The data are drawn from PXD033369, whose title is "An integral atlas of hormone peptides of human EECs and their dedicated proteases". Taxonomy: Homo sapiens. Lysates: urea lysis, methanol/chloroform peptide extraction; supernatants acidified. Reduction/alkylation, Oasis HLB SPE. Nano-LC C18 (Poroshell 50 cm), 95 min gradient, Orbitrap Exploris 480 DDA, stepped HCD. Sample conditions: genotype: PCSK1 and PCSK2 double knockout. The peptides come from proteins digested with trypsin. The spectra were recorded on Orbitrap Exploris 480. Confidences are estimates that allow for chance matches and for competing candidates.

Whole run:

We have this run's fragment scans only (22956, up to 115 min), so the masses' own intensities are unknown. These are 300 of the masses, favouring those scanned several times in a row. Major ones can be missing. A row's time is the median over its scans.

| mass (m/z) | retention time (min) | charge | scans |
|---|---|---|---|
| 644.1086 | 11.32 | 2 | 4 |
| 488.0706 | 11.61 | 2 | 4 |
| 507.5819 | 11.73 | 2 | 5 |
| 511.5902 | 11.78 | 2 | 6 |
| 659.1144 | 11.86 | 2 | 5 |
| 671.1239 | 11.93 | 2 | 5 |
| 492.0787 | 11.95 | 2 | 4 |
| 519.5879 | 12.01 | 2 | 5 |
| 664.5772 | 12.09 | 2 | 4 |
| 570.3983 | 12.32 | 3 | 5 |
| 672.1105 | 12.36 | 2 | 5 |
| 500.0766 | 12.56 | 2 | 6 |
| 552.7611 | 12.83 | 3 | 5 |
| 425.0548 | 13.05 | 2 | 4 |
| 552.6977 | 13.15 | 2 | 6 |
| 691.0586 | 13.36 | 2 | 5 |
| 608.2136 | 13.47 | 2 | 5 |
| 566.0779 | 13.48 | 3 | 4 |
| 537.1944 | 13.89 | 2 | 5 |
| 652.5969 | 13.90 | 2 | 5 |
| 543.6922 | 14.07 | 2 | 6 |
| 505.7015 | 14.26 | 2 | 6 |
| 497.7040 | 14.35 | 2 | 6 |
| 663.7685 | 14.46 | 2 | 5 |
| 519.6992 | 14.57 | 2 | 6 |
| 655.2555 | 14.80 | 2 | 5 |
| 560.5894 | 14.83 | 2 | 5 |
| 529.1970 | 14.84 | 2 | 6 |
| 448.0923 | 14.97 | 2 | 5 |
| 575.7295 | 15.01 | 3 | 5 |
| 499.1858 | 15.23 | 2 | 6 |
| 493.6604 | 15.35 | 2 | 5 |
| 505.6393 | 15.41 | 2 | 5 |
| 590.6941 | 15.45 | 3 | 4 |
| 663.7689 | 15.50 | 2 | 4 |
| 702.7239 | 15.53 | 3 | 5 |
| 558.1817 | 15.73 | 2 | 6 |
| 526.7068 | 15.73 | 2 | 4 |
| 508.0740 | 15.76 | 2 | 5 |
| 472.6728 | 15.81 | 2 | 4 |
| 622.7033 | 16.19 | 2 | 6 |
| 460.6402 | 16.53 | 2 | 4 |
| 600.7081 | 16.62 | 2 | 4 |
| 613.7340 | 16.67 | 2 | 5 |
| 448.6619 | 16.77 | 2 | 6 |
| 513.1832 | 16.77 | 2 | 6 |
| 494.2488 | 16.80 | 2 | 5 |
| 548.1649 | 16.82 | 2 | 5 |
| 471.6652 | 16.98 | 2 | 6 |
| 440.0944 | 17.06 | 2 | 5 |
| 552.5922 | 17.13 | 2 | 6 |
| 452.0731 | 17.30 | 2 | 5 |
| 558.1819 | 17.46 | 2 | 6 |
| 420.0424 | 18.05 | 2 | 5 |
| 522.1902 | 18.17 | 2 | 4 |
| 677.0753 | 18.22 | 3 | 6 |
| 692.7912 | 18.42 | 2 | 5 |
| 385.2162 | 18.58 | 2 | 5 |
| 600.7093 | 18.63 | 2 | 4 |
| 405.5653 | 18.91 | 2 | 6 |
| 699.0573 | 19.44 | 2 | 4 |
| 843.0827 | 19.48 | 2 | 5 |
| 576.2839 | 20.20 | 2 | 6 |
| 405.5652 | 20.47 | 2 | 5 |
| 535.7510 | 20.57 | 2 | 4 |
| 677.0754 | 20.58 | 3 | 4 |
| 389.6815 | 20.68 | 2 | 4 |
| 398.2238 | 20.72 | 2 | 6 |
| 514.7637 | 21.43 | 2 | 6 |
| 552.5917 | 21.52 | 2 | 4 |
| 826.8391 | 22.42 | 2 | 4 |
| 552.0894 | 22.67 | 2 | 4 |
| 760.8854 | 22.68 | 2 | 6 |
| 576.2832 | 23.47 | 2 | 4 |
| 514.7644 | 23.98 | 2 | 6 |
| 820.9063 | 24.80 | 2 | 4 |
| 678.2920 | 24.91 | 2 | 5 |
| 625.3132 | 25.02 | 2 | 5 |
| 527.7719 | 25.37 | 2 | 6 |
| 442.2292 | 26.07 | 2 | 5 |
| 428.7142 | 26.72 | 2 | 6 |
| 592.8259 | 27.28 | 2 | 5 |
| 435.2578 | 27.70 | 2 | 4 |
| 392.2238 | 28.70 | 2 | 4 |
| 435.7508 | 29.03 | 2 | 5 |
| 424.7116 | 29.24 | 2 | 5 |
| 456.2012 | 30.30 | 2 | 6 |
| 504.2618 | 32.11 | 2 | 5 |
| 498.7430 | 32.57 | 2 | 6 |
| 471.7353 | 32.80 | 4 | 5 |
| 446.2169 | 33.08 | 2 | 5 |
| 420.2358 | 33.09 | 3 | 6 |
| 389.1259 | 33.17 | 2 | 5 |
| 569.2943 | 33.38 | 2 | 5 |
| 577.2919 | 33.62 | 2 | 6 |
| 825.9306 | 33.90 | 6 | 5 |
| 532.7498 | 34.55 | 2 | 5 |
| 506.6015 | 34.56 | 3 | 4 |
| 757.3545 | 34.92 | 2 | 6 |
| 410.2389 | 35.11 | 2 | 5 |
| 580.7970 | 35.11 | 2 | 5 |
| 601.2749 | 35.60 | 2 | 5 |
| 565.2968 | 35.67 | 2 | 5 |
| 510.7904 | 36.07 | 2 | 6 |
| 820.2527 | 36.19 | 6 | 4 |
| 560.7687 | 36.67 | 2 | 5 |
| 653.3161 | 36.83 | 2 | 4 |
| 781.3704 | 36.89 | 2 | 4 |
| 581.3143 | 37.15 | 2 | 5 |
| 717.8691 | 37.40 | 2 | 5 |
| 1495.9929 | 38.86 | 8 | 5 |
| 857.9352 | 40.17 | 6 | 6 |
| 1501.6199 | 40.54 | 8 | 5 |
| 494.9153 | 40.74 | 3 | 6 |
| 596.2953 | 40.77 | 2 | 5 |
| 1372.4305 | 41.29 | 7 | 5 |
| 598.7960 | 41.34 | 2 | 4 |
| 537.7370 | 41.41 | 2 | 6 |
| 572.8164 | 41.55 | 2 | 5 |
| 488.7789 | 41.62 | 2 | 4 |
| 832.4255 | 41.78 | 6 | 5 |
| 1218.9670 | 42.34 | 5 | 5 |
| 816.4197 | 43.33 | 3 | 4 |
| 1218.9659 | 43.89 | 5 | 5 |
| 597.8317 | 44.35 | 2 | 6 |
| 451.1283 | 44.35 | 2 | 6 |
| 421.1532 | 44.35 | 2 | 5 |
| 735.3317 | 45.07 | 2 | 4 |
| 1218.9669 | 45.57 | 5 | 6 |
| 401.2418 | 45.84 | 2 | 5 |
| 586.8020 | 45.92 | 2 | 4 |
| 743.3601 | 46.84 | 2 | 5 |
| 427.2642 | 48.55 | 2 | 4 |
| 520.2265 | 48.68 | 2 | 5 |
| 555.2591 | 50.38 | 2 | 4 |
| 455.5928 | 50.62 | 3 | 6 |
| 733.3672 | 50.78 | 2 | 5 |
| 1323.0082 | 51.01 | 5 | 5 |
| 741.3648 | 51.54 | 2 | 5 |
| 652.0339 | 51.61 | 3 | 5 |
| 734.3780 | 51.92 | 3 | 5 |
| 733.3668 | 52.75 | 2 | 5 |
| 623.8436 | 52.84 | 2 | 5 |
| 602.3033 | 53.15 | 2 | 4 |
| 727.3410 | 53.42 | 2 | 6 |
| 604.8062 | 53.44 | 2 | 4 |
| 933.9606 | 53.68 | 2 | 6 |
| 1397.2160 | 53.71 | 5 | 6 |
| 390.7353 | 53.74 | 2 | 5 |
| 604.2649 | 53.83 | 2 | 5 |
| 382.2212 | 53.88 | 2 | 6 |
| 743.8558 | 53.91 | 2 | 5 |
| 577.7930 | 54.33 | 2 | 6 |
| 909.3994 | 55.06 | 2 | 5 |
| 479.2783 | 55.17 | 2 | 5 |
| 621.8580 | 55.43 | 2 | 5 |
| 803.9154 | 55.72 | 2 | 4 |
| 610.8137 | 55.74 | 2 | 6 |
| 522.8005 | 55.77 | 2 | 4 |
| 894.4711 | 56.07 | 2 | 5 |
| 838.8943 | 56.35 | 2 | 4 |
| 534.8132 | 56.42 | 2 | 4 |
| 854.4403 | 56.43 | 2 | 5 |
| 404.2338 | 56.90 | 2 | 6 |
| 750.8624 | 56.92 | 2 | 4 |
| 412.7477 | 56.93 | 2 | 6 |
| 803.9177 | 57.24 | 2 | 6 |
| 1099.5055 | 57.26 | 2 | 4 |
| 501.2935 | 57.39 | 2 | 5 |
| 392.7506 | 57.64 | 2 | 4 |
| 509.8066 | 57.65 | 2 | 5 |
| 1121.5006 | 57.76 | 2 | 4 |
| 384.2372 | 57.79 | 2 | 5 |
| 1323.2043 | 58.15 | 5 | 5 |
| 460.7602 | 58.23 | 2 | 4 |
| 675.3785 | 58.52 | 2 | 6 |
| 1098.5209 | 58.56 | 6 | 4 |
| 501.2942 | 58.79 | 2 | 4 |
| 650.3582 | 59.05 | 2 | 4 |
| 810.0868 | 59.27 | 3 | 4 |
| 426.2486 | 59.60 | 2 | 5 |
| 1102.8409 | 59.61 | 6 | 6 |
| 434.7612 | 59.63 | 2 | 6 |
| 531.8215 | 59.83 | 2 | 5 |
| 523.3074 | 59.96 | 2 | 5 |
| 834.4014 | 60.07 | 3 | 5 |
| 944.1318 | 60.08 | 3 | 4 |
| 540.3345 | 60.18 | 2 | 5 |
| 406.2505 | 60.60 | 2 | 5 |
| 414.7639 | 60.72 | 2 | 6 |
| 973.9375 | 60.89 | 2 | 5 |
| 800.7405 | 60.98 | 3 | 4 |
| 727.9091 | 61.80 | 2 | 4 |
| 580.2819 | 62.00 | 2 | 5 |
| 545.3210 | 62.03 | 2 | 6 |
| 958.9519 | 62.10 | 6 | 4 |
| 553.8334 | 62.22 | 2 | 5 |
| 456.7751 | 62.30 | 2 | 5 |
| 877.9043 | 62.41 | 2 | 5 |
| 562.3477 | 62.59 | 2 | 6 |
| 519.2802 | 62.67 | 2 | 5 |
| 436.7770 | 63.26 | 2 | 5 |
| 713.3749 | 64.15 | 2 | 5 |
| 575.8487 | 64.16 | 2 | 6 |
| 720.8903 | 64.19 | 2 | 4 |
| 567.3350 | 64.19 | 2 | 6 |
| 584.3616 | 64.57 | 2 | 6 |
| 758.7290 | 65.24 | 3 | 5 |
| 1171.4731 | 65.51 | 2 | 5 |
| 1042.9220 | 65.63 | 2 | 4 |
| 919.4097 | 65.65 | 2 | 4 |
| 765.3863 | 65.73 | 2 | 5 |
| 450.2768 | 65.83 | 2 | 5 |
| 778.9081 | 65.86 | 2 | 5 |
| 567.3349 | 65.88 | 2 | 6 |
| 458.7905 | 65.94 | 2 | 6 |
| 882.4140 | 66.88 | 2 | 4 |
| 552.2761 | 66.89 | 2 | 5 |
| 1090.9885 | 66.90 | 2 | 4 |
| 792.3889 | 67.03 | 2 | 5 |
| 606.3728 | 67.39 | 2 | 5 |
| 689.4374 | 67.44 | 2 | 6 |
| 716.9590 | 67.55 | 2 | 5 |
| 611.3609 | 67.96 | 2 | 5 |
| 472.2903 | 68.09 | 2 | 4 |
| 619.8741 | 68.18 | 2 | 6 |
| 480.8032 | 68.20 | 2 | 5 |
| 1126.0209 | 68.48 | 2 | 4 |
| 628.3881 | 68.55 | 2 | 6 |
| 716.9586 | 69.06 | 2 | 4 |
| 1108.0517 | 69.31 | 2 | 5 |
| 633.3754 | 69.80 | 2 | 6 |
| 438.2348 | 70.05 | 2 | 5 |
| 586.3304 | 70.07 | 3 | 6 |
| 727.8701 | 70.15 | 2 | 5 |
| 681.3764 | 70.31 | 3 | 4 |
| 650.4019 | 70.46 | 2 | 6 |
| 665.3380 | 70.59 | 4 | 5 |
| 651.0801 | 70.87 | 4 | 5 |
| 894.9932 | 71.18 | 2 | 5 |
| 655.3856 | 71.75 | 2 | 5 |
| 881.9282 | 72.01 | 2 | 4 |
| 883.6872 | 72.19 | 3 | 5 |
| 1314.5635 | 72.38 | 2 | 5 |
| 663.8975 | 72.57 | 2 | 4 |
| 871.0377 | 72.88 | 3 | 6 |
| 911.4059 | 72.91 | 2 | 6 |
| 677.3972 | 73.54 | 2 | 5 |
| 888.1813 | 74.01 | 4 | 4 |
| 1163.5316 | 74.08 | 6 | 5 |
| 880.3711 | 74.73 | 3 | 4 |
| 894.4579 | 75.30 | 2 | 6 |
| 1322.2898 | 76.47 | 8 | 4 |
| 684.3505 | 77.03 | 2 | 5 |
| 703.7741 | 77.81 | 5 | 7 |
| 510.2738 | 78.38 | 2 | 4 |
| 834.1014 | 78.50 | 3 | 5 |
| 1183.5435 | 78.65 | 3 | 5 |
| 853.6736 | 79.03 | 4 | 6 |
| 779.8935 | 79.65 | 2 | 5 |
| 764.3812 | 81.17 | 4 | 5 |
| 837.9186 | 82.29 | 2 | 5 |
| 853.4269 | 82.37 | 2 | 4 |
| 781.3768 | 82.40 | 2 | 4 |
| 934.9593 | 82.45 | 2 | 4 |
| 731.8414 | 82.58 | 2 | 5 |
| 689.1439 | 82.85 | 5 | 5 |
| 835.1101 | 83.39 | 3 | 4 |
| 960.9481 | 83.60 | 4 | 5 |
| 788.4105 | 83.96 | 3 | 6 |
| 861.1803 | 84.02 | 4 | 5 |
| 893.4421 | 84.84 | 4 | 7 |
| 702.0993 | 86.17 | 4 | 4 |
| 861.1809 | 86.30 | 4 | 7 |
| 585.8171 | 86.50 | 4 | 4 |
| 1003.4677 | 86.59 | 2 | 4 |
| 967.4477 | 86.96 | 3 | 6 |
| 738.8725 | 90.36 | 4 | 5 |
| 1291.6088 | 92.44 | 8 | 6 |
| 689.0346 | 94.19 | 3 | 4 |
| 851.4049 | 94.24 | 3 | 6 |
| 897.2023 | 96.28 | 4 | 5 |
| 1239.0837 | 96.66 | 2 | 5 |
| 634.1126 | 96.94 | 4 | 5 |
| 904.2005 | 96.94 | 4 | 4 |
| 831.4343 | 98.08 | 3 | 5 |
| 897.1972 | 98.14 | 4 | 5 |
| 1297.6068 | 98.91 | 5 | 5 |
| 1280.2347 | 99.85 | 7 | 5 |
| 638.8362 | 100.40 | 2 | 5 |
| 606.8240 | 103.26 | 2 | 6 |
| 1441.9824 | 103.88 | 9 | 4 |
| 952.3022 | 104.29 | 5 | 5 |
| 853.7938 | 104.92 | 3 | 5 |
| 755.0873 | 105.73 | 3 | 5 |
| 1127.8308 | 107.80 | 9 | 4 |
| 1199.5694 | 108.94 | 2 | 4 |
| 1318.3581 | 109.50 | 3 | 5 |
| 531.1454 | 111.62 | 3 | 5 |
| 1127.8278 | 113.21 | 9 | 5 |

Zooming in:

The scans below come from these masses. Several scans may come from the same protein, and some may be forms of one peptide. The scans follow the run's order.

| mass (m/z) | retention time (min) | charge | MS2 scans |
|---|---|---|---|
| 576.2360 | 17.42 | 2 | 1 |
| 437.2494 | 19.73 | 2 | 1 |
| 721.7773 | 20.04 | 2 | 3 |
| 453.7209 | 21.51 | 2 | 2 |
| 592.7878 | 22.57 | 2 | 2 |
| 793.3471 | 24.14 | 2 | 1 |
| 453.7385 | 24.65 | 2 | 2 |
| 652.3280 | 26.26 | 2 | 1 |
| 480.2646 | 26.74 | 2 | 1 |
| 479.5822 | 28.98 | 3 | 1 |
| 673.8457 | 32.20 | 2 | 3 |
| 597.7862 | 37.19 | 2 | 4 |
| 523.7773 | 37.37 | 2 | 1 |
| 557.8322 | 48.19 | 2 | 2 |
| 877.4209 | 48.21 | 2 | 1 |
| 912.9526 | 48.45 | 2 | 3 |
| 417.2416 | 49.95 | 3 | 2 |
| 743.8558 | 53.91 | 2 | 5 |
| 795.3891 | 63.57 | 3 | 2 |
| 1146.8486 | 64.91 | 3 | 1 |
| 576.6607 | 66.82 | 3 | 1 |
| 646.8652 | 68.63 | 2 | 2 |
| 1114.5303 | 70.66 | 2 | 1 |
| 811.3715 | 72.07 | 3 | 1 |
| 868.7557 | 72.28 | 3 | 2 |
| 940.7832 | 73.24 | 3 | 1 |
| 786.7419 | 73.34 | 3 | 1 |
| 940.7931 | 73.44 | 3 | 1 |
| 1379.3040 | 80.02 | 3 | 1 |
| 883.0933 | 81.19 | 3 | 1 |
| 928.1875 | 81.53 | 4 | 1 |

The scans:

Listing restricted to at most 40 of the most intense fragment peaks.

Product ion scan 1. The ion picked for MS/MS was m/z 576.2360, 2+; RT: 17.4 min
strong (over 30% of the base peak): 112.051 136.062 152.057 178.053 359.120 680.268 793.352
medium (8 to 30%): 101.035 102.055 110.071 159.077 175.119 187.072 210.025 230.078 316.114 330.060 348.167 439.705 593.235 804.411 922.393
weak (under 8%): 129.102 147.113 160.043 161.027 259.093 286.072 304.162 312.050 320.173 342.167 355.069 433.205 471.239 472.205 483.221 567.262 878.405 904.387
Assignment: [+43.0058]-GEELSC[+57.0215]EER (85%)
Source protein: 14-3-3 protein sigma (SFN, P31947)
Fragment annotation: 175.119: y1; 304.162: y2; 433.205: y3; 593.235: y4; 680.268: y5; 793.352: y6; 922.393: y7; 101.035: b1; 230.078: b2; 359.120: b3; 472.205: b4; 904.387: y7-H2O; 102.055: imm(E)

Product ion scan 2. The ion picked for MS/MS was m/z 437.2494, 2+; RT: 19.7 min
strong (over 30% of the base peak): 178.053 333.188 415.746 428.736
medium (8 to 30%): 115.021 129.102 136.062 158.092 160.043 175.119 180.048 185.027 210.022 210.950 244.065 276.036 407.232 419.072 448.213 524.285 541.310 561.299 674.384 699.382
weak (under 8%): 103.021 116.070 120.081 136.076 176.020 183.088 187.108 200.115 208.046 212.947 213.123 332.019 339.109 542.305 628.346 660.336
Assignment: [+43.0058]-RIIDSAR (85%)
Source protein: 14-3-3 protein sigma (SFN, P31947)
Fragment annotation: 175.119: y1; 333.188: y3; 448.213: y4; 561.299: y5; 674.384: y6; 200.115: b1; 541.310: b4; 628.346: b5; 699.382: b6; 158.092: y1-NH3; 524.285: b4-NH3; 428.736: prec-NH3++

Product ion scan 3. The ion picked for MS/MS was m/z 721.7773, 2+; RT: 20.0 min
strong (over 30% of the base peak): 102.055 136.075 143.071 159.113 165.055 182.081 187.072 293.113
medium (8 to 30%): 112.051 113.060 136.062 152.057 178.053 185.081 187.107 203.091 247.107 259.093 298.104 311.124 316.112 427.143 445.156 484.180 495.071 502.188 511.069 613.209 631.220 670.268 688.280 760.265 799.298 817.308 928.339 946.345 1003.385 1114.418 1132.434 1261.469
Assignment: SVEGEGEEEGEEY (99%)
Source protein: Tubulin alpha-1B chain (TUBA1B, P68363) (or a close relative)
Fragment annotation: 182.081: y1; 311.124: y2; 187.107: b2; 688.280: b7; 1003.385: b10; 1132.434: b11; 1261.469: b12; 293.113: y2-H2O; 670.268: b7-H2O; 1114.418: b11-H2O; 159.113: a2; 187.072: int EG; 259.093: int EE; 298.104: int EGE-H2O; 316.112: int EGE; 445.156: int EGEE; 102.055: imm(E); 136.075: imm(Y)

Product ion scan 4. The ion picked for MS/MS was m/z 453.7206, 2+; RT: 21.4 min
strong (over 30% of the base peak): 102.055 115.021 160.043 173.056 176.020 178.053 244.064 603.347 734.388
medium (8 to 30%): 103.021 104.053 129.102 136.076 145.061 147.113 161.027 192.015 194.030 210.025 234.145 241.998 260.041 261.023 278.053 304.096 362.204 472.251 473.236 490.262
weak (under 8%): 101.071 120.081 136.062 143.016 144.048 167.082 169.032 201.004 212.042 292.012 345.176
Assignment: [+43.0058]-EMLQQSK (90%)
Source protein: Heat shock protein HSP 90-beta (HSP90AB1, P08238) (or a close relative)
Fragment annotation: 147.113: y1; 234.145: y2; 362.204: y3; 490.262: y4; 603.347: y5; 734.388: y6; 173.056: b1; 304.096: b2; 129.102: y1-H2O; 345.176: y3-NH3; 472.251: y4-H2O; 473.236: y4-NH3; 145.061: a1; 101.071: imm(Q); 102.055: imm(E); 104.053: imm(M)

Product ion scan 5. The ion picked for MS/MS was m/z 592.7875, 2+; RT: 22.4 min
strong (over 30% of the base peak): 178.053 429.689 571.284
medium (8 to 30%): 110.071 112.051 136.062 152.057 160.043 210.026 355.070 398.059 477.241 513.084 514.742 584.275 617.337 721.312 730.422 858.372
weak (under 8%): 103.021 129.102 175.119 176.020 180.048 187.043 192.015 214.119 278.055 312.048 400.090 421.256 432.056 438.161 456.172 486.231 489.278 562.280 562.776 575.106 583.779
Assignment: [+43.0058]-LGIHEDSTNR (85%)
Source protein: Heat shock protein HSP 90-beta (HSP90AB1, P08238)
Fragment annotation: 175.119: y1; 477.241: y4; 721.312: y6; 858.372: y7; 429.689: y7++; 486.231: y8++; 514.742: y9++; 214.119: b2; 129.102: a1; 583.779: prec-H2O++; 584.275: prec-NH3++; 110.071: imm(H)

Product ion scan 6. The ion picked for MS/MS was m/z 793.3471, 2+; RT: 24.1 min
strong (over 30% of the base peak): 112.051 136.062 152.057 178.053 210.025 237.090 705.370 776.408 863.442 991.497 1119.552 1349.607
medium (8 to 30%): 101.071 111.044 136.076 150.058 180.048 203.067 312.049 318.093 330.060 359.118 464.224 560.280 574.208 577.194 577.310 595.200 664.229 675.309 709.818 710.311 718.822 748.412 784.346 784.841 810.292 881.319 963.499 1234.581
Assignment: SGYRIQASQQDDSM (99%)
Source protein: Lipolysis-stimulated lipoprotein receptor (LSR, Q86X29)
Fragment annotation: 150.058: y1; 237.090: y2; 595.200: y5; 810.292: y7; 464.224: b4; 577.310: b5; 705.370: b6; 776.408: b7; 863.442: b8; 991.497: b9; 1119.552: b10; 560.280: b10++; 1234.581: b11; 1349.607: b12; 675.309: b12++; 718.822: b13++; 577.194: y5-H2O; 709.818: b13-H2O++; 710.311: b13-NH3++; 748.412: a7; 963.499: a9; 784.346: prec-H2O++; 784.841: prec-NH3++; 203.067: int DS; 318.093: int DDS; 359.118: int QDD; 101.071: imm(Q); 136.076: imm(Y)

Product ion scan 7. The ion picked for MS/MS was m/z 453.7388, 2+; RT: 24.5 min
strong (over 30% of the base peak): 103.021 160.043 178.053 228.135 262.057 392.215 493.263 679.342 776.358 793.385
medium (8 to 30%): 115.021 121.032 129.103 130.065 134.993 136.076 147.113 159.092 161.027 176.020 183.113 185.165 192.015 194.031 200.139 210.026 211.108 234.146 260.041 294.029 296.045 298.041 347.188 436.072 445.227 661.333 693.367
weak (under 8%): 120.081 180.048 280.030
Assignment: LNWTGTSK (99%)
Source protein: Activator of 90 kDa heat shock protein ATPase homolog 1 (AHSA1, O95433)
Fragment annotation: 147.113: y1; 234.146: y2; 392.215: y4; 493.263: y5; 679.342: y6; 793.385: y7; 228.135: b2; 129.103: y1-H2O; 661.333: y6-H2O; 776.358: y7-NH3; 211.108: b2-NH3; 200.139: a2; 445.227: prec-NH3++; 159.092: imm(W)

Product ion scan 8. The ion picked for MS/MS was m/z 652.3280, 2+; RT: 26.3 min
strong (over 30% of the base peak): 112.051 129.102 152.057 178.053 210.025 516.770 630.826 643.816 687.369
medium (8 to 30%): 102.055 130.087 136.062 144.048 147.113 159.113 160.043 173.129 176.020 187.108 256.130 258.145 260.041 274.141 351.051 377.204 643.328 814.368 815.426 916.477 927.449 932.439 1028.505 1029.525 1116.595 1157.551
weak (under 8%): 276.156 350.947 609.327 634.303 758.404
Assignment: [+43.0058]-LDEREAGITEK (85%)
Source protein: Triosephosphate isomerase (TPI1, P60174)
Fragment annotation: 147.113: y1; 276.156: y2; 377.204: y3; 516.770: y9++; 814.368: b7; 927.449: b8; 1028.505: b9; 1157.551: b10; 130.087: y1-NH3; 258.145: y2-H2O; 129.102: a1; 643.328: prec-H2O++; 643.816: prec-NH3++; 102.055: imm(E)

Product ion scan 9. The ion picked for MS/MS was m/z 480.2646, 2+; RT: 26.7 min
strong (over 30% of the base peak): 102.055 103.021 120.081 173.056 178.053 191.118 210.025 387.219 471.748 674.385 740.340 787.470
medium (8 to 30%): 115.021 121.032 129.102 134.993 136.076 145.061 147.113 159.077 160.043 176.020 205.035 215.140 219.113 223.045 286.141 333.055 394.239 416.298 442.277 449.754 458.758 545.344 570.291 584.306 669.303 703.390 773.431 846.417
Assignment: [+43.0058]-ELEEIRK (85%)
Source protein: Ubiquitin-conjugating enzyme E2 L3 (UBE2L3, P68036) (or a close relative)
Fragment annotation: 147.113: y1; 416.298: y3; 545.344: y4; 674.385: y5; 787.470: y6; 394.239: y6++; 173.056: b1; 286.141: b2; 129.102: y1-H2O; 145.061: a1; 471.748: prec-NH3++; 102.055: imm(E)

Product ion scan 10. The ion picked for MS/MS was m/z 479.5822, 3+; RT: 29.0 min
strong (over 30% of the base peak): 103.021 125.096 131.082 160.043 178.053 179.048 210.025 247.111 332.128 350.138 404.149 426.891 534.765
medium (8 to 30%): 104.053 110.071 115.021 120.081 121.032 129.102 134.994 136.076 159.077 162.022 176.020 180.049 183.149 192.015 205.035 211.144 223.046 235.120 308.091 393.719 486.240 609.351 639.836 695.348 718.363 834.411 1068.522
Assignment: SAPIPHDGNLYPR (85%)
Source protein: Syntenin-1 (SDCBP, O00560)
Fragment annotation: 834.411: y7; 486.240: y8++; 1068.522: y9; 534.765: y9++; 639.836: y11++; 426.891: y11+++; 159.077: b2; 131.082: a2; 110.071: imm(H); 136.076: imm(Y)

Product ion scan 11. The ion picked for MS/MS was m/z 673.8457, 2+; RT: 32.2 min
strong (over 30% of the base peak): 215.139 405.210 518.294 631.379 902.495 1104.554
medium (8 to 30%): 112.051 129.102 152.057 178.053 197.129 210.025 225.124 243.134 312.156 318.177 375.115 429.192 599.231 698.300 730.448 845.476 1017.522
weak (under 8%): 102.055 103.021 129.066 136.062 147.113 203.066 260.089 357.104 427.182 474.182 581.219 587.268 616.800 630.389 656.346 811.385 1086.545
Assignment: EISDGDVIISGNK (99%)
Source protein: Epidermal growth factor receptor (EGFR, P00533)
Fragment annotation: 147.113: y1; 318.177: y3; 405.210: y4; 518.294: y5; 631.379: y6; 730.448: y7; 845.476: y8; 902.495: y9; 1017.522: y10; 1104.554: y11; 243.134: b2; 129.102: y1-H2O; 225.124: b2-H2O; 312.156: b3-H2O; 427.182: b4-H2O; 599.231: b6-H2O; 698.300: b7-H2O; 811.385: b8-H2O; 102.055: a1; 215.139: a2; 203.066: int SD; 260.089: int SDG; 375.115: int SDGD

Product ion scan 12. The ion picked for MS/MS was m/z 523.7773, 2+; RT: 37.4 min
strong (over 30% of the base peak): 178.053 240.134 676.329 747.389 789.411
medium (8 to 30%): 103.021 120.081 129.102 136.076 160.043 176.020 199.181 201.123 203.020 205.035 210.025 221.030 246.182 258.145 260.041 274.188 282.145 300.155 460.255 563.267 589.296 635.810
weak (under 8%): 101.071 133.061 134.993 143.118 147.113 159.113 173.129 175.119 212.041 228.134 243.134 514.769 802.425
Assignment: GSLLSEADVR (99%)
Source protein: Mesothelin (MSLN, Q13421)
Fragment annotation: 175.119: y1; 274.188: y2; 460.255: y4; 589.296: y5; 676.329: y6; 789.411: y7; 258.145: b3; 240.134: b3-H2O; 514.769: prec-H2O++

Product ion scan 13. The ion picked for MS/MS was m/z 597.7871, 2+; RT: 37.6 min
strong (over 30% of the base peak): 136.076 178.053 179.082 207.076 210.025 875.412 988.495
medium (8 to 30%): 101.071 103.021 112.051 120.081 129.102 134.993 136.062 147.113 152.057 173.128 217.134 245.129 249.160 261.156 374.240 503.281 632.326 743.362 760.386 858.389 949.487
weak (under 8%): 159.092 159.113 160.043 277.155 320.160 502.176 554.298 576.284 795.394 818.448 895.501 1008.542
Assignment: [+43.0058]-YIDQEELNK (85%)
Source protein: Heat shock protein HSP 90-beta (HSP90AB1, P08238) (or a close relative)
Fragment annotation: 147.113: y1; 261.156: y2; 374.240: y3; 503.281: y4; 632.326: y5; 760.386: y6; 875.412: y7; 988.495: y8; 207.076: b1; 320.160: b2; 129.102: y1-H2O; 743.362: y6-NH3; 858.389: y7-NH3; 179.082: a1; 502.176: int DQEE; 101.071: imm(Q); 136.076: imm(Y)

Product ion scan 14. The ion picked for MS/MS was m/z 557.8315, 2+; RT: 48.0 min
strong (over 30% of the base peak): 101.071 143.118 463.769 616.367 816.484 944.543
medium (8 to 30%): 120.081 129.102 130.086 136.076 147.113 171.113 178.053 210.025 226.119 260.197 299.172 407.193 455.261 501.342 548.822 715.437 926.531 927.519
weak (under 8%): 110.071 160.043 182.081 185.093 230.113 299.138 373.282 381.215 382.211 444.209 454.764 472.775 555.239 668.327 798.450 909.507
Assignment: GIQTVDQLIK (99%)
Source protein: Programmed cell death 6-interacting protein (PDCD6IP, Q8WUM4)
Fragment annotation: 147.113: y1; 260.197: y2; 373.282: y3; 501.342: y4; 616.367: y5; 715.437: y6; 816.484: y7; 944.543: y8; 472.775: y8++; 171.113: b2; 299.172: b3; 129.102: y1-H2O; 130.086: y1-NH3; 926.531: y8-H2O; 927.519: y8-NH3; 463.769: y8-H2O++; 382.211: b4-H2O; 143.118: a2; 548.822: prec-H2O++; 230.113: int QT; 444.209: int QTVD; 101.071: imm(Q)

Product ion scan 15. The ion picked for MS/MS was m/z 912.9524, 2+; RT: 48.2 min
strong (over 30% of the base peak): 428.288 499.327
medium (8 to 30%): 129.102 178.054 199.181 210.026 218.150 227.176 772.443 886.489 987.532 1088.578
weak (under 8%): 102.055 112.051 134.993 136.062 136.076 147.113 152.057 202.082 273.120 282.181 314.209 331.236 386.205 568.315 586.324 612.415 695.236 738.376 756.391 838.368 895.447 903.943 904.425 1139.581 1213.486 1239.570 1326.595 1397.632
Assignment: IISNASC[+47.9847]TTNC[+57.0215]LAPLAK (90%)
Source protein: Glyceraldehyde-3-phosphate dehydrogenase (GAPDH, P04406)
Fragment annotation: 147.113: y1; 218.150: y2; 331.236: y3; 428.288: y4; 499.327: y5; 612.415: y6; 772.443: y7; 886.489: y8; 987.532: y9; 1088.578: y10; 1239.570: y11; 1326.595: y12; 1397.632: y13; 227.176: b2; 314.209: b3; 586.324: b6; 838.368: b8; 1213.486: b11; 129.102: y1-H2O; 568.315: b6-H2O; 199.181: a2; 903.943: prec-H2O++; 904.425: prec-NH3++; 202.082: int SN; 273.120: int SNA; 282.181: int LAP; 386.205: int ISNA

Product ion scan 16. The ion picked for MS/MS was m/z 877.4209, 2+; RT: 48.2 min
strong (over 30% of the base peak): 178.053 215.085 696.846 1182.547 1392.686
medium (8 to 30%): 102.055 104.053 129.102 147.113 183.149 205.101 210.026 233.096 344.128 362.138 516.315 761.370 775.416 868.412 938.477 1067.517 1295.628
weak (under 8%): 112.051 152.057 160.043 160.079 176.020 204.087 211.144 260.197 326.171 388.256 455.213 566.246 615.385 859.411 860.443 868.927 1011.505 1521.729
Assignment: MTEPIDEYC[+57.0215]VQQLK (99%)
Source protein: Heat shock protein HSP 90-beta (HSP90AB1, P08238) (or a close relative)
Fragment annotation: 147.113: y1; 260.197: y2; 388.256: y3; 516.315: y4; 615.385: y5; 775.416: y6; 938.477: y7; 1067.517: y8; 1182.547: y9; 1295.628: y10; 1392.686: y11; 696.846: y11++; 1521.729: y12; 761.370: y12++; 233.096: b2; 362.138: b3; 129.102: y1-H2O; 215.085: b2-H2O; 344.128: b3-H2O; 205.101: a2; 868.412: prec-H2O++; 183.149: int PI-CO; 211.144: int PI; 326.171: int PID; 455.213: int EPID; 102.055: imm(E); 104.053: imm(M)

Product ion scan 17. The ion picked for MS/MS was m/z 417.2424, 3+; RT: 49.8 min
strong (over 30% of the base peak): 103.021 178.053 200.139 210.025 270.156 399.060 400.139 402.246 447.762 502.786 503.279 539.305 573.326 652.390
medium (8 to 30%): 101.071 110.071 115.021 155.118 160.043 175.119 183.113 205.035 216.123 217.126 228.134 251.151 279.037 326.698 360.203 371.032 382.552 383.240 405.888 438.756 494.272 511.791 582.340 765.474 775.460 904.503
Assignment: NLQEILHGAVR (99%)
Source protein: Epidermal growth factor receptor (EGFR, P00533)
Fragment annotation: 175.119: y1; 402.246: y4; 539.305: y5; 270.156: y5++; 652.390: y6; 326.698: y6++; 765.474: y7; 383.240: y7++; 447.762: y8++; 511.791: y9++; 228.134: b2; 438.756: y8-H2O++; 502.786: y9-H2O++; 503.279: y9-NH3++; 200.139: a2; 251.151: int LH; 101.071: imm(Q); 110.071: imm(H)

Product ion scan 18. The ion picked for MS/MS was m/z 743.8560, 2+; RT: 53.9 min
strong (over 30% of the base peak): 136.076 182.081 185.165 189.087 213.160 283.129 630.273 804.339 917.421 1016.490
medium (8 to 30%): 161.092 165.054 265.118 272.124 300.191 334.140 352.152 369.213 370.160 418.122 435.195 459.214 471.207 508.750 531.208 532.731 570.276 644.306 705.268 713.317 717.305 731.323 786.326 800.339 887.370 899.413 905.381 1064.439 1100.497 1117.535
Assignment: LVSSPC[+57.0215]C[+57.0215]IVTSTY (99%)
Source protein: Heat shock protein HSP 90-beta (HSP90AB1, P08238) (or a close relative)
Fragment annotation: 182.081: y1; 283.129: y2; 370.160: y3; 471.207: y4; 570.276: y5; 213.160: b2; 300.191: b3; 644.306: b6; 804.339: b7; 917.421: b8; 1016.490: b9; 1117.535: b10; 265.118: y2-H2O; 352.152: y3-H2O; 369.213: b4-H2O; 786.326: b7-H2O; 899.413: b8-H2O; 185.165: a2; 161.092: int TS-CO; 189.087: int TS; 272.124: int SSP; 418.122: int PC[+57.0215]C[+57.0215]; 531.208: int PC[+57.0215]C[+57.0215]I; 630.273: int PC[+57.0215]C[+57.0215]IV; 731.323: int PC[+57.0215]C[+57.0215]IVT; 136.076: imm(Y)

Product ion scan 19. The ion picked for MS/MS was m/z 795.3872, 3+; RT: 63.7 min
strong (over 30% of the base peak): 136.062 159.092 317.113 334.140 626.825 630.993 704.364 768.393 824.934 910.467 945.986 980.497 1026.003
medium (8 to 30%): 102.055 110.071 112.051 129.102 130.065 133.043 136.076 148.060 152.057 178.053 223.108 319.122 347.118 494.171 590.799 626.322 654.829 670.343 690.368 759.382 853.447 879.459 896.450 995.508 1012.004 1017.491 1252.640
Assignment: REC[+57.0215]ISIHVGQAGVQIGNAC[+57.0215]WE (99%)
Source protein: Tubulin alpha-1B chain (TUBA1B, P68363) (or a close relative)
Fragment annotation: 148.060: y1; 334.140: y2; 494.171: y3; 759.382: b6; 896.450: b7; 995.508: b8; 590.799: b10++; 626.322: b11++; 654.829: b12++; 704.364: b13++; 768.393: b14++; 824.934: b15++; 853.447: b16++; 910.467: b17++; 945.986: b18++; 1026.003: b19++; 1017.491: b19-NH3++; 319.122: int C[+57.0215]W-CO; 347.118: int C[+57.0215]W; 102.055: imm(E); 110.071: imm(H); 133.043: imm(C(cam)); 159.092: imm(W)

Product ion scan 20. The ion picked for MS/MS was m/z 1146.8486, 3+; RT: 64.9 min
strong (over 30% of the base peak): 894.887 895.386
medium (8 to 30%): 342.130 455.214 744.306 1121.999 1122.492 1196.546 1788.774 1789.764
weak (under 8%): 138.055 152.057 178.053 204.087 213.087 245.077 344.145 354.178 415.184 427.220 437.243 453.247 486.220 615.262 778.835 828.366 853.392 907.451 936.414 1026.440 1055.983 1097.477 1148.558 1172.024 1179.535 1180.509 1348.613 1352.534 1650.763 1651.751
Assignment: DEVAAEEPNAAVPDEIPPLEGDEDASRMEEVD (90%)
Source protein: Heat shock protein HSP 90-beta (HSP90AB1, P08238)
Fragment annotation: 936.414: y8; 1352.534: y12; 1788.774: y16; 894.887: y16++; 1121.999: y20++; 245.077: b2; 344.145: b3; 415.184: b4; 486.220: b5; 615.262: b6; 744.306: b7; 1026.440: b10; 1097.477: b11; 1196.546: b12; 1650.763: b16; 1179.535: b12-NH3; 213.087: int PD; 342.130: int PDE; 354.178: int PNAA; 437.243: int EIPP; 453.247: int PNAAV; 455.214: int PDEI; 895.386: y16++ isotope; 1122.492: y20++ isotope; 1789.764: y16 isotope

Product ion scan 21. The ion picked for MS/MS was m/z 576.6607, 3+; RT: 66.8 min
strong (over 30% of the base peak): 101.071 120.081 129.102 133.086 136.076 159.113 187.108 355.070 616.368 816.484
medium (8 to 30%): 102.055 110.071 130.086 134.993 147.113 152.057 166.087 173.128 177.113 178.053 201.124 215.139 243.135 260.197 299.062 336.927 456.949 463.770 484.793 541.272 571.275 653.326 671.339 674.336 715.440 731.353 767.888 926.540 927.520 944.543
Relative to scan 14, the neutral mass is about 613.31 Da heavier. Shared peaks include scan 14's y1, y2, y5, y6, y7 and y8.
Assignment: SVIEQGGIQTVDQLIK (99%)
Source protein: Programmed cell death 6-interacting protein (PDCD6IP, Q8WUM4)
Fragment annotation: 147.113: y1; 260.197: y2; 616.368: y5; 715.440: y6; 816.484: y7; 944.543: y8; 187.108: b2; 671.339: b7; 129.102: y1-H2O; 130.086: y1-NH3; 926.540: y8-H2O; 927.520: y8-NH3; 463.770: y8-H2O++; 653.326: b7-H2O; 159.113: a2; 173.128: int TV-CO; 201.124: int TV; 215.139: int IE-CO; 243.135: int IE; 101.071: imm(Q); 102.055: imm(E)

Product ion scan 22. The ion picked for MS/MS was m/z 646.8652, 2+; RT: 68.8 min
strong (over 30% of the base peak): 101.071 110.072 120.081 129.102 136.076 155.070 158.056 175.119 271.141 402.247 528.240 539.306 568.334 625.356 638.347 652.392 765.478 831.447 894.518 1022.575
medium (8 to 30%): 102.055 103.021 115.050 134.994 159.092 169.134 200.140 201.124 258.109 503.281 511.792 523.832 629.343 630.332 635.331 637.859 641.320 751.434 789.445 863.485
Against scan 17, this peptide measures about 43.01 Da heavier. The peaks in common include that scan's y1, y4, y5, y6, y7 and y9++. Moved by the same mass: scan 17's b2 to 271.141.
Assignment: [+43.0058]-NLQEILHGAVR (90%)
Source protein: Epidermal growth factor receptor (EGFR, P00533)
Fragment annotation: 175.119: y1; 402.247: y4; 539.306: y5; 652.392: y6; 765.478: y7; 894.518: y8; 1022.575: y9; 511.792: y9++; 568.334: y10++; 158.056: b1; 271.141: b2; 528.240: b4; 503.281: y9-NH3++; 637.859: prec-H2O++; 638.347: prec-NH3++; 258.109: int QE; 101.071: imm(Q); 102.055: imm(E); 110.072: imm(H)

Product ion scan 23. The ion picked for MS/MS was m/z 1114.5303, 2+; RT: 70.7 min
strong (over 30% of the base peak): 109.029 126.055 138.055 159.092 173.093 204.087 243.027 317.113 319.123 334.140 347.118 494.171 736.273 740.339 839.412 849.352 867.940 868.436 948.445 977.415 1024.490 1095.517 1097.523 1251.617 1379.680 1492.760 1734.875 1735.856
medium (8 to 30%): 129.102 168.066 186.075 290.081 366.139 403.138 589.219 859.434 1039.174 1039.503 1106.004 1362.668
Compared with scan 19, this peptide measures about 156.09 Da lighter. The peaks in common include that scan's y2 and y3. Shifted by that mass, divided by the ion's charge: scan 19's b7 to 740.339 (b6 here), b8 to 839.412 (b7 here), b18++ to 867.940 (b17++ here).
Assignment: EC[+57.0215]ISIHVGQAGVQIGNAC[+57.0215]WE (99%)
Source protein: Tubulin alpha-1B chain (TUBA1B, P68363) (or a close relative)
Fragment annotation: 334.140: y2; 494.171: y3; 736.273: y6; 849.352: y7; 977.415: y8; 290.081: b2; 740.339: b6; 839.412: b7; 1024.490: b9; 1095.517: b10; 1251.617: b12; 1379.680: b13; 1492.760: b14; 1734.875: b17; 867.940: b17++; 1106.004: prec-NH3++; 319.123: int C[+57.0215]W-CO; 347.118: int C[+57.0215]W; 403.138: int GNAC[+57.0215]; 159.092: imm(W); 868.436: b17++ isotope

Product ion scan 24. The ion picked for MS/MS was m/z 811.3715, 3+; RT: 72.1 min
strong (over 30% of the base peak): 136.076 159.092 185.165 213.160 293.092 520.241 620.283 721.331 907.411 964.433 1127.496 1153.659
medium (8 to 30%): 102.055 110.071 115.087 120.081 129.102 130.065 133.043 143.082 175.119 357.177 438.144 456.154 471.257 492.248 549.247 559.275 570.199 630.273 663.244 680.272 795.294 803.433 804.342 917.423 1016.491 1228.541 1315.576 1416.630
Relative to scan 18, this peptide measures about 945.40 Da heavier. Shared peaks include scan 18's b2, b7, b8 and b9. Moved by the same mass: that scan's y1 to 1127.496 (y9 here), y2 to 1228.541 (y10 here), y3 to 1315.576 (y11 here), y4 to 1416.630 (y12 here).
Assignment: LVSSPC[+57.0215]C[+57.0215]IVTSTYGWTANMER (99%)
Source protein: Heat shock protein HSP 90-beta (HSP90AB1, P08238)
Fragment annotation: 175.119: y1; 549.247: y4; 620.283: y5; 721.331: y6; 907.411: y7; 964.433: y8; 1127.496: y9; 1228.541: y10; 1315.576: y11; 1416.630: y12; 213.160: b2; 804.342: b7; 917.423: b8; 1016.491: b9; 185.165: a2; 630.273: int PC[+57.0215]C[+57.0215]IV; 102.055: imm(E); 133.043: imm(C(cam)); 136.076: imm(Y); 159.092: imm(W)

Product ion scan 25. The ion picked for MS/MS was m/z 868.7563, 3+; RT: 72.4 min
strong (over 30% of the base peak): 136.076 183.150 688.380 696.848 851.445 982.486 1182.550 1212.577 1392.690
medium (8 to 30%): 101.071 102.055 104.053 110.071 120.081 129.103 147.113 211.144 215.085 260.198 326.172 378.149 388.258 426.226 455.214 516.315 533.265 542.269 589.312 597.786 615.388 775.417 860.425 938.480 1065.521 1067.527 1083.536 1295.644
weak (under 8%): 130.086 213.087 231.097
Compared with scan 16, this peptide measures about 850.42 Da heavier. Shared peaks include scan 16's y5, y6, y7, y8, y9, y10, y11 and y11++. Shifted by that mass: that scan's b2 to 1083.536 (b9 here), b3 to 1212.577 (b10 here).
Assignment: RGFEVVYMTEPIDEYC[+57.0215]VQQLK (99%)
Source protein: Heat shock protein HSP 90-beta (HSP90AB1, P08238)
Fragment annotation: 147.113: y1; 260.198: y2; 388.258: y3; 516.315: y4; 615.388: y5; 775.417: y6; 938.480: y7; 1067.527: y8; 1182.550: y9; 1295.644: y10; 1392.690: y11; 696.848: y11++; 589.312: b5; 688.380: b6; 851.445: b7; 426.226: b7++; 982.486: b8; 1083.536: b9; 542.269: b9++; 1212.577: b10; 129.103: y1-H2O; 130.086: y1-NH3; 1065.521: b9-H2O; 533.265: b9-H2O++; 597.786: b10-H2O++; 183.150: int PI-CO; 211.144: int PI; 213.087: int TE-H2O; 231.097: int TE; 326.172: int PID; 455.214: int EPID; 101.071: imm(Q); 102.055: imm(E); 104.053: imm(M); 120.081: imm(F); 136.076: imm(Y)

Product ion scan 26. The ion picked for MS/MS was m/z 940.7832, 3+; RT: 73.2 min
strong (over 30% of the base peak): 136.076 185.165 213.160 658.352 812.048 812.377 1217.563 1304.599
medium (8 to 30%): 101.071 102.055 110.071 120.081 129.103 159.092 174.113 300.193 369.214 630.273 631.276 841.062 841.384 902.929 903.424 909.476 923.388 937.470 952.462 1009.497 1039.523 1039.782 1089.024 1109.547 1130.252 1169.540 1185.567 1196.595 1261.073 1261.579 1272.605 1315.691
Assignment: LVSSPC[+57.0215]C[+57.0215]IVTSTYGWTANMERIM[+15.9949]K (45%); alternatively LVSSPC[+57.0215]C[+57.0215]IVTSTYGWTANM[+15.9949]ERIMK (45%)
Source protein: Heat shock protein HSP 90-beta (HSP90AB1, P08238)
Fragment annotation under the best match: 937.470: y7; 1109.547: y9; 902.929: y15++; 952.462: y16++; 1089.024: y18++; 1217.563: y20++; 1261.073: y21++; 1304.599: y22++; 213.160: b2; 300.193: b3; 129.103: y1-H2O; 1185.567: y20-CH4SO++; 369.214: b4-H2O; 185.165: a2; 102.055: imm(E); 136.076: imm(Y); 159.092: imm(W); 903.424: y15++ isotope; 1261.579: y21++ isotope

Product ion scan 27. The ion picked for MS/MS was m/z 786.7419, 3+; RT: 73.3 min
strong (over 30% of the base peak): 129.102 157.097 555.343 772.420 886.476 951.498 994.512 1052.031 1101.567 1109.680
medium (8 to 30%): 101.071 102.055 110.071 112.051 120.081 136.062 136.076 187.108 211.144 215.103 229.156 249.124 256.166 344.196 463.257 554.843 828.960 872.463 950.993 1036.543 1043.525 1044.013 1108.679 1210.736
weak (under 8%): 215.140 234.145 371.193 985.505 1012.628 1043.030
Assignment: GVVDSEDLPLNISREMLQQSK (90%)
Source protein: Heat shock protein HSP 90-beta (HSP90AB1, P08238) (or a close relative)
Fragment annotation: 234.145: y2; 772.420: y13++; 828.960: y14++; 886.476: y15++; 950.993: y16++; 994.512: y17++; 1052.031: y18++; 1101.567: y19++; 157.097: b2; 256.166: b3; 371.193: b4; 344.196: y3-H2O; 985.505: y17-H2O++; 129.102: a2; 187.108: int VD-CO; 211.144: int LP; 215.103: int VD; 101.071: imm(Q); 102.055: imm(E); 951.498: y16++ isotope

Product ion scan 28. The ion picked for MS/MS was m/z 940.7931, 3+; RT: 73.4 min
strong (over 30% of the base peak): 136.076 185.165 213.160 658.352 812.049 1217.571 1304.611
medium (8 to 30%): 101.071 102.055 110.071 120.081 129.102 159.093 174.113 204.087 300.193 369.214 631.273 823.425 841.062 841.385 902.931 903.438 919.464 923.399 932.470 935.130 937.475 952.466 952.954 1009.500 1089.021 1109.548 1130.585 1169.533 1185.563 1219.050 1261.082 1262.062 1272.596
Assignment: LVSSPC[+57.0215]C[+57.0215]IVTSTYGWTANMERIM[+15.9949]K (65%); alternatively LVSSPC[+57.0215]C[+57.0215]IVTSTYGWTANM[+15.9949]ERIMK (20%)
Source protein: Heat shock protein HSP 90-beta (HSP90AB1, P08238)
Fragment annotation under the best match: 823.425: y6; 937.475: y7; 1109.548: y9; 902.931: y15++; 952.466: y16++; 1089.021: y18++; 1217.571: y20++; 1261.082: y21++; 841.062: y21+++; 1304.611: y22++; 213.160: b2; 300.193: b3; 129.102: y1-H2O; 919.464: y7-H2O; 1185.563: y20-CH4SO++; 1272.596: y22-CH4SO++; 369.214: b4-H2O; 185.165: a2; 935.130: prec-NH3+++; 102.055: imm(E); 136.076: imm(Y); 159.093: imm(W); 903.438: y15++ isotope

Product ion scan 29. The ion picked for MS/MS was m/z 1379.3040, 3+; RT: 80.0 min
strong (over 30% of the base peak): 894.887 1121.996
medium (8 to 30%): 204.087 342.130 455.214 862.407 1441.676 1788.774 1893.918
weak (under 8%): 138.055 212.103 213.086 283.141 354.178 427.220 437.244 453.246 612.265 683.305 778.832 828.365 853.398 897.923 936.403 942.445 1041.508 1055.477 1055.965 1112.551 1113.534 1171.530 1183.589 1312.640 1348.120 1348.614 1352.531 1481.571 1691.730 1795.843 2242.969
Against scan 20, the neutral mass is about 697.37 Da heavier. Recurring here: scan 20's y8, y12, y16, y16++ and y20++. Shifted by that mass: that scan's b2 to 942.445 (b9 here), b3 to 1041.508 (b10 here), b4 to 1112.551 (b11 here), b5 to 1183.589 (b12 here), b6 to 1312.640 (b13 here).
Assignment: LGLGIDEDEVAAEEPNAAVPDEIPPLEGDEDASRMEEVD (90%)
Source protein: Heat shock protein HSP 90-beta (HSP90AB1, P08238)
Fragment annotation: 936.403: y8; 1352.531: y12; 1481.571: y13; 1691.730: y15; 1788.774: y16; 894.887: y16++; 2242.969: y20; 1121.996: y20++; 1171.530: y21++; 1348.120: y25++; 942.445: b9; 1041.508: b10; 1112.551: b11; 1183.589: b12; 1312.640: b13; 1441.676: b14; 1893.918: b19; 212.103: int PN; 213.086: int PD; 283.141: int PNA; 342.130: int PDE; 354.178: int PNAA; 437.244: int EIPP; 453.246: int PNAAV; 455.214: int PDEI; 1348.614: y25++ isotope

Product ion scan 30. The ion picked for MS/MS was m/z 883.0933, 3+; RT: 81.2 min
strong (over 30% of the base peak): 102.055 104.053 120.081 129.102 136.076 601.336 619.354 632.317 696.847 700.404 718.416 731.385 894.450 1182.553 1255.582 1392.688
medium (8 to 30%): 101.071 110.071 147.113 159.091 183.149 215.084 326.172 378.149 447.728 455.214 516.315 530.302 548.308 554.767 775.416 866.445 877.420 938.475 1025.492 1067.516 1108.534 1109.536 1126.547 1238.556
Against scan 25, the neutral mass is about 43.01 Da heavier. Recurring here: that scan's y1, y4, y6, y7, y8, y9, y11 and y11++. Moved by the same mass, divided by the ion's charge: scan 25's b5 to 632.317, b6 to 731.385, b7 to 894.450, b7++ to 447.728, b8 to 1025.492.
Assignment: [+43.0058]-RGFEVVYMTEPIDEYC[+57.0215]VQQLK (50%)
Source protein: Heat shock protein HSP 90-beta (HSP90AB1, P08238), if the peptide is right
Fragment annotation: 147.113: y1; 516.315: y4; 775.416: y6; 938.475: y7; 1067.516: y8; 1182.553: y9; 1392.688: y11; 696.847: y11++; 877.420: y14++; 632.317: b5; 731.385: b6; 894.450: b7; 447.728: b7++; 1025.492: b8; 1126.547: b9; 1255.582: b10; 129.102: y1-H2O; 1108.534: b9-H2O; 554.767: b9-H2O++; 1238.556: b10-NH3; 326.172: int PID; 455.214: int EPID; 101.071: imm(Q); 102.055: imm(E); 104.053: imm(M); 120.081: imm(F); 136.076: imm(Y); 1109.536: b9-H2O isotope

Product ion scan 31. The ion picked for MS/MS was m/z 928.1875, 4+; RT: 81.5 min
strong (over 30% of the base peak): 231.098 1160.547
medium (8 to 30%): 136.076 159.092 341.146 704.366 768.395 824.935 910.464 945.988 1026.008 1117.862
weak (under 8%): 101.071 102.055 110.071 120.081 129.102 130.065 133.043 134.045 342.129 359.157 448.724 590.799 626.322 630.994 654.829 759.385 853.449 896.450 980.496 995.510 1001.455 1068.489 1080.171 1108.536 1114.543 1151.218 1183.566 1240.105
Relative to scan 19, the neutral mass is about 1325.58 Da heavier. Shared peaks include scan 19's b12++, b13++, b14++, b15++, b16++, b17++, b18++ and b19++.
Assignment: REC[+57.0215]ISIHVGQAGVQIGNAC[+57.0215]WELYC[+57.0215]LEHGIQPD (99%)
Source protein: Tubulin alpha-1B chain (TUBA1B, P68363) (or a close relative)
Fragment annotation: 134.045: y1; 231.098: y2; 359.157: y3; 1068.489: y9; 759.385: b6; 896.450: b7; 448.724: b7++; 995.510: b8; 590.799: b10++; 626.322: b11++; 654.829: b12++; 704.366: b13++; 768.395: b14++; 824.935: b15++; 853.449: b16++; 910.464: b17++; 945.988: b18++; 630.994: b18+++; 1026.008: b19++; 1183.566: b21++; 1240.105: b22++; 1080.171: b28+++; 1117.862: b29+++; 1160.547: b30+++; 341.146: y3-H2O; 342.129: y3-NH3; 101.071: imm(Q); 102.055: imm(E); 110.071: imm(H); 133.043: imm(C(cam)); 136.076: imm(Y); 159.092: imm(W)

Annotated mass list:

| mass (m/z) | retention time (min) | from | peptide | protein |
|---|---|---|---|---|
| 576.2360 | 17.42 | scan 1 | [+43.0058]-GEELSC[+57.0215]EER | SFN |
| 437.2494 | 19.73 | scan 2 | [+43.0058]-RIIDSAR | SFN |
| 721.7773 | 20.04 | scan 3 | SVEGEGEEEGEEY | TUBA1B (or a close relative) |
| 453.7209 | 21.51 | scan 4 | [+43.0058]-EMLQQSK | HSP90AB1 (or a close relative) |
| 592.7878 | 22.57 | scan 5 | [+43.0058]-LGIHEDSTNR | HSP90AB1 |
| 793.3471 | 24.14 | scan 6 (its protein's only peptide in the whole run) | SGYRIQASQQDDSM | LSR (rests on one peptide) |
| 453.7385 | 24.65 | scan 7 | LNWTGTSK | AHSA1 |
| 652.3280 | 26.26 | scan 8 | [+43.0058]-LDEREAGITEK | TPI1 |
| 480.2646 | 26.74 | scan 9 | [+43.0058]-ELEEIRK | UBE2L3 (or a close relative) |
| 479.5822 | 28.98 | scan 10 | SAPIPHDGNLYPR | SDCBP |
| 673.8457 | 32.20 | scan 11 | EISDGDVIISGNK | EGFR |
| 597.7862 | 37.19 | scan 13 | [+43.0058]-YIDQEELNK | HSP90AB1 (or a close relative) |
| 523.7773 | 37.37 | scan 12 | GSLLSEADVR | MSLN |
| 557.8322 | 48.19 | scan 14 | GIQTVDQLIK | PDCD6IP |
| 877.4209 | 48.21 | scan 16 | MTEPIDEYC[+57.0215]VQQLK | HSP90AB1 (or a close relative) |
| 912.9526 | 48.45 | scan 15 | IISNASC[+47.9847]TTNC[+57.0215]LAPLAK | GAPDH |
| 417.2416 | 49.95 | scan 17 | NLQEILHGAVR | EGFR |
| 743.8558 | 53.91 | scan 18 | LVSSPC[+57.0215]C[+57.0215]IVTSTY | HSP90AB1 (or a close relative) |
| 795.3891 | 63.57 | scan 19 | REC[+57.0215]ISIHVGQAGVQIGNAC[+57.0215]WE | TUBA1B (or a close relative) |
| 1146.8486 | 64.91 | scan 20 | DEVAAEEPNAAVPDEIPPLEGDEDASRMEEVD | HSP90AB1 |
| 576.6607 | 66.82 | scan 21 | SVIEQGGIQTVDQLIK | PDCD6IP |
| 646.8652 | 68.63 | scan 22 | [+43.0058]-NLQEILHGAVR | EGFR |
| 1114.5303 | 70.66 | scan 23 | EC[+57.0215]ISIHVGQAGVQIGNAC[+57.0215]WE | TUBA1B (or a close relative) |
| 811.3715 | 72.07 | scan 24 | LVSSPC[+57.0215]C[+57.0215]IVTSTYGWTANMER | HSP90AB1 |
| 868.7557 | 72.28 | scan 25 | RGFEVVYMTEPIDEYC[+57.0215]VQQLK | HSP90AB1 |
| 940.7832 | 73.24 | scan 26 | LVSSPC[+57.0215]C[+57.0215]IVTSTYGWTANMERIM[+15.9949]K (site uncertain) | HSP90AB1 |
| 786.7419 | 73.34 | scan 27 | GVVDSEDLPLNISREMLQQSK | HSP90AB1 (or a close relative) |
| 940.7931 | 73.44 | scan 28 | LVSSPC[+57.0215]C[+57.0215]IVTSTYGWTANMERIM[+15.9949]K (site uncertain) | HSP90AB1 |
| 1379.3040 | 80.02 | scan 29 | LGLGIDEDEVAAEEPNAAVPDEIPPLEGDEDASRMEEVD | HSP90AB1 |
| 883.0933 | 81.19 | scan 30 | [+43.0058]-RGFEVVYMTEPIDEYC[+57.0215]VQQLK (uncertain) | HSP90AB1, if the peptide is right |
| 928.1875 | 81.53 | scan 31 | REC[+57.0215]ISIHVGQAGVQIGNAC[+57.0215]WELYC[+57.0215]LEHGIQPD | TUBA1B (or a close relative) |

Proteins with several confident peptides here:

- Scans 1 and 2: 2 peptides of 14-3-3 protein sigma (SFN, P31947). These scans cover residues 33-41 and 142-148 of its 248 residues.
- Scans 3, 19, 23 and 31: 4 peptides of Tubulin alpha-1B chain (TUBA1B, P68363). These scans cover residues 2-33 and 439-451 of its 451 residues. Each could also come from a close relative.
- Scans 4, 5, 13, 16, 18, 20, 24, 25, 26, 27, 28 and 29: 11 peptides of Heat shock protein HSP 90-beta (HSP90AB1, P08238). These scans cover residues 276-284, 379-399, 439-448, 506-526, 584-607 and 686-724 of its 724 residues. 5 of the peptides could also come from a close relative. Scan 30 may belong here too.
- Scans 11, 17 and 22: 2 peptides of Epidermal growth factor receptor (EGFR, P00533). These scans cover residues 139-149 and 455-467 of its 1210 residues.
- Scans 14 and 21: 2 peptides of Programmed cell death 6-interacting protein (PDCD6IP, Q8WUM4). These scans cover residues 423-438 of its 868 residues.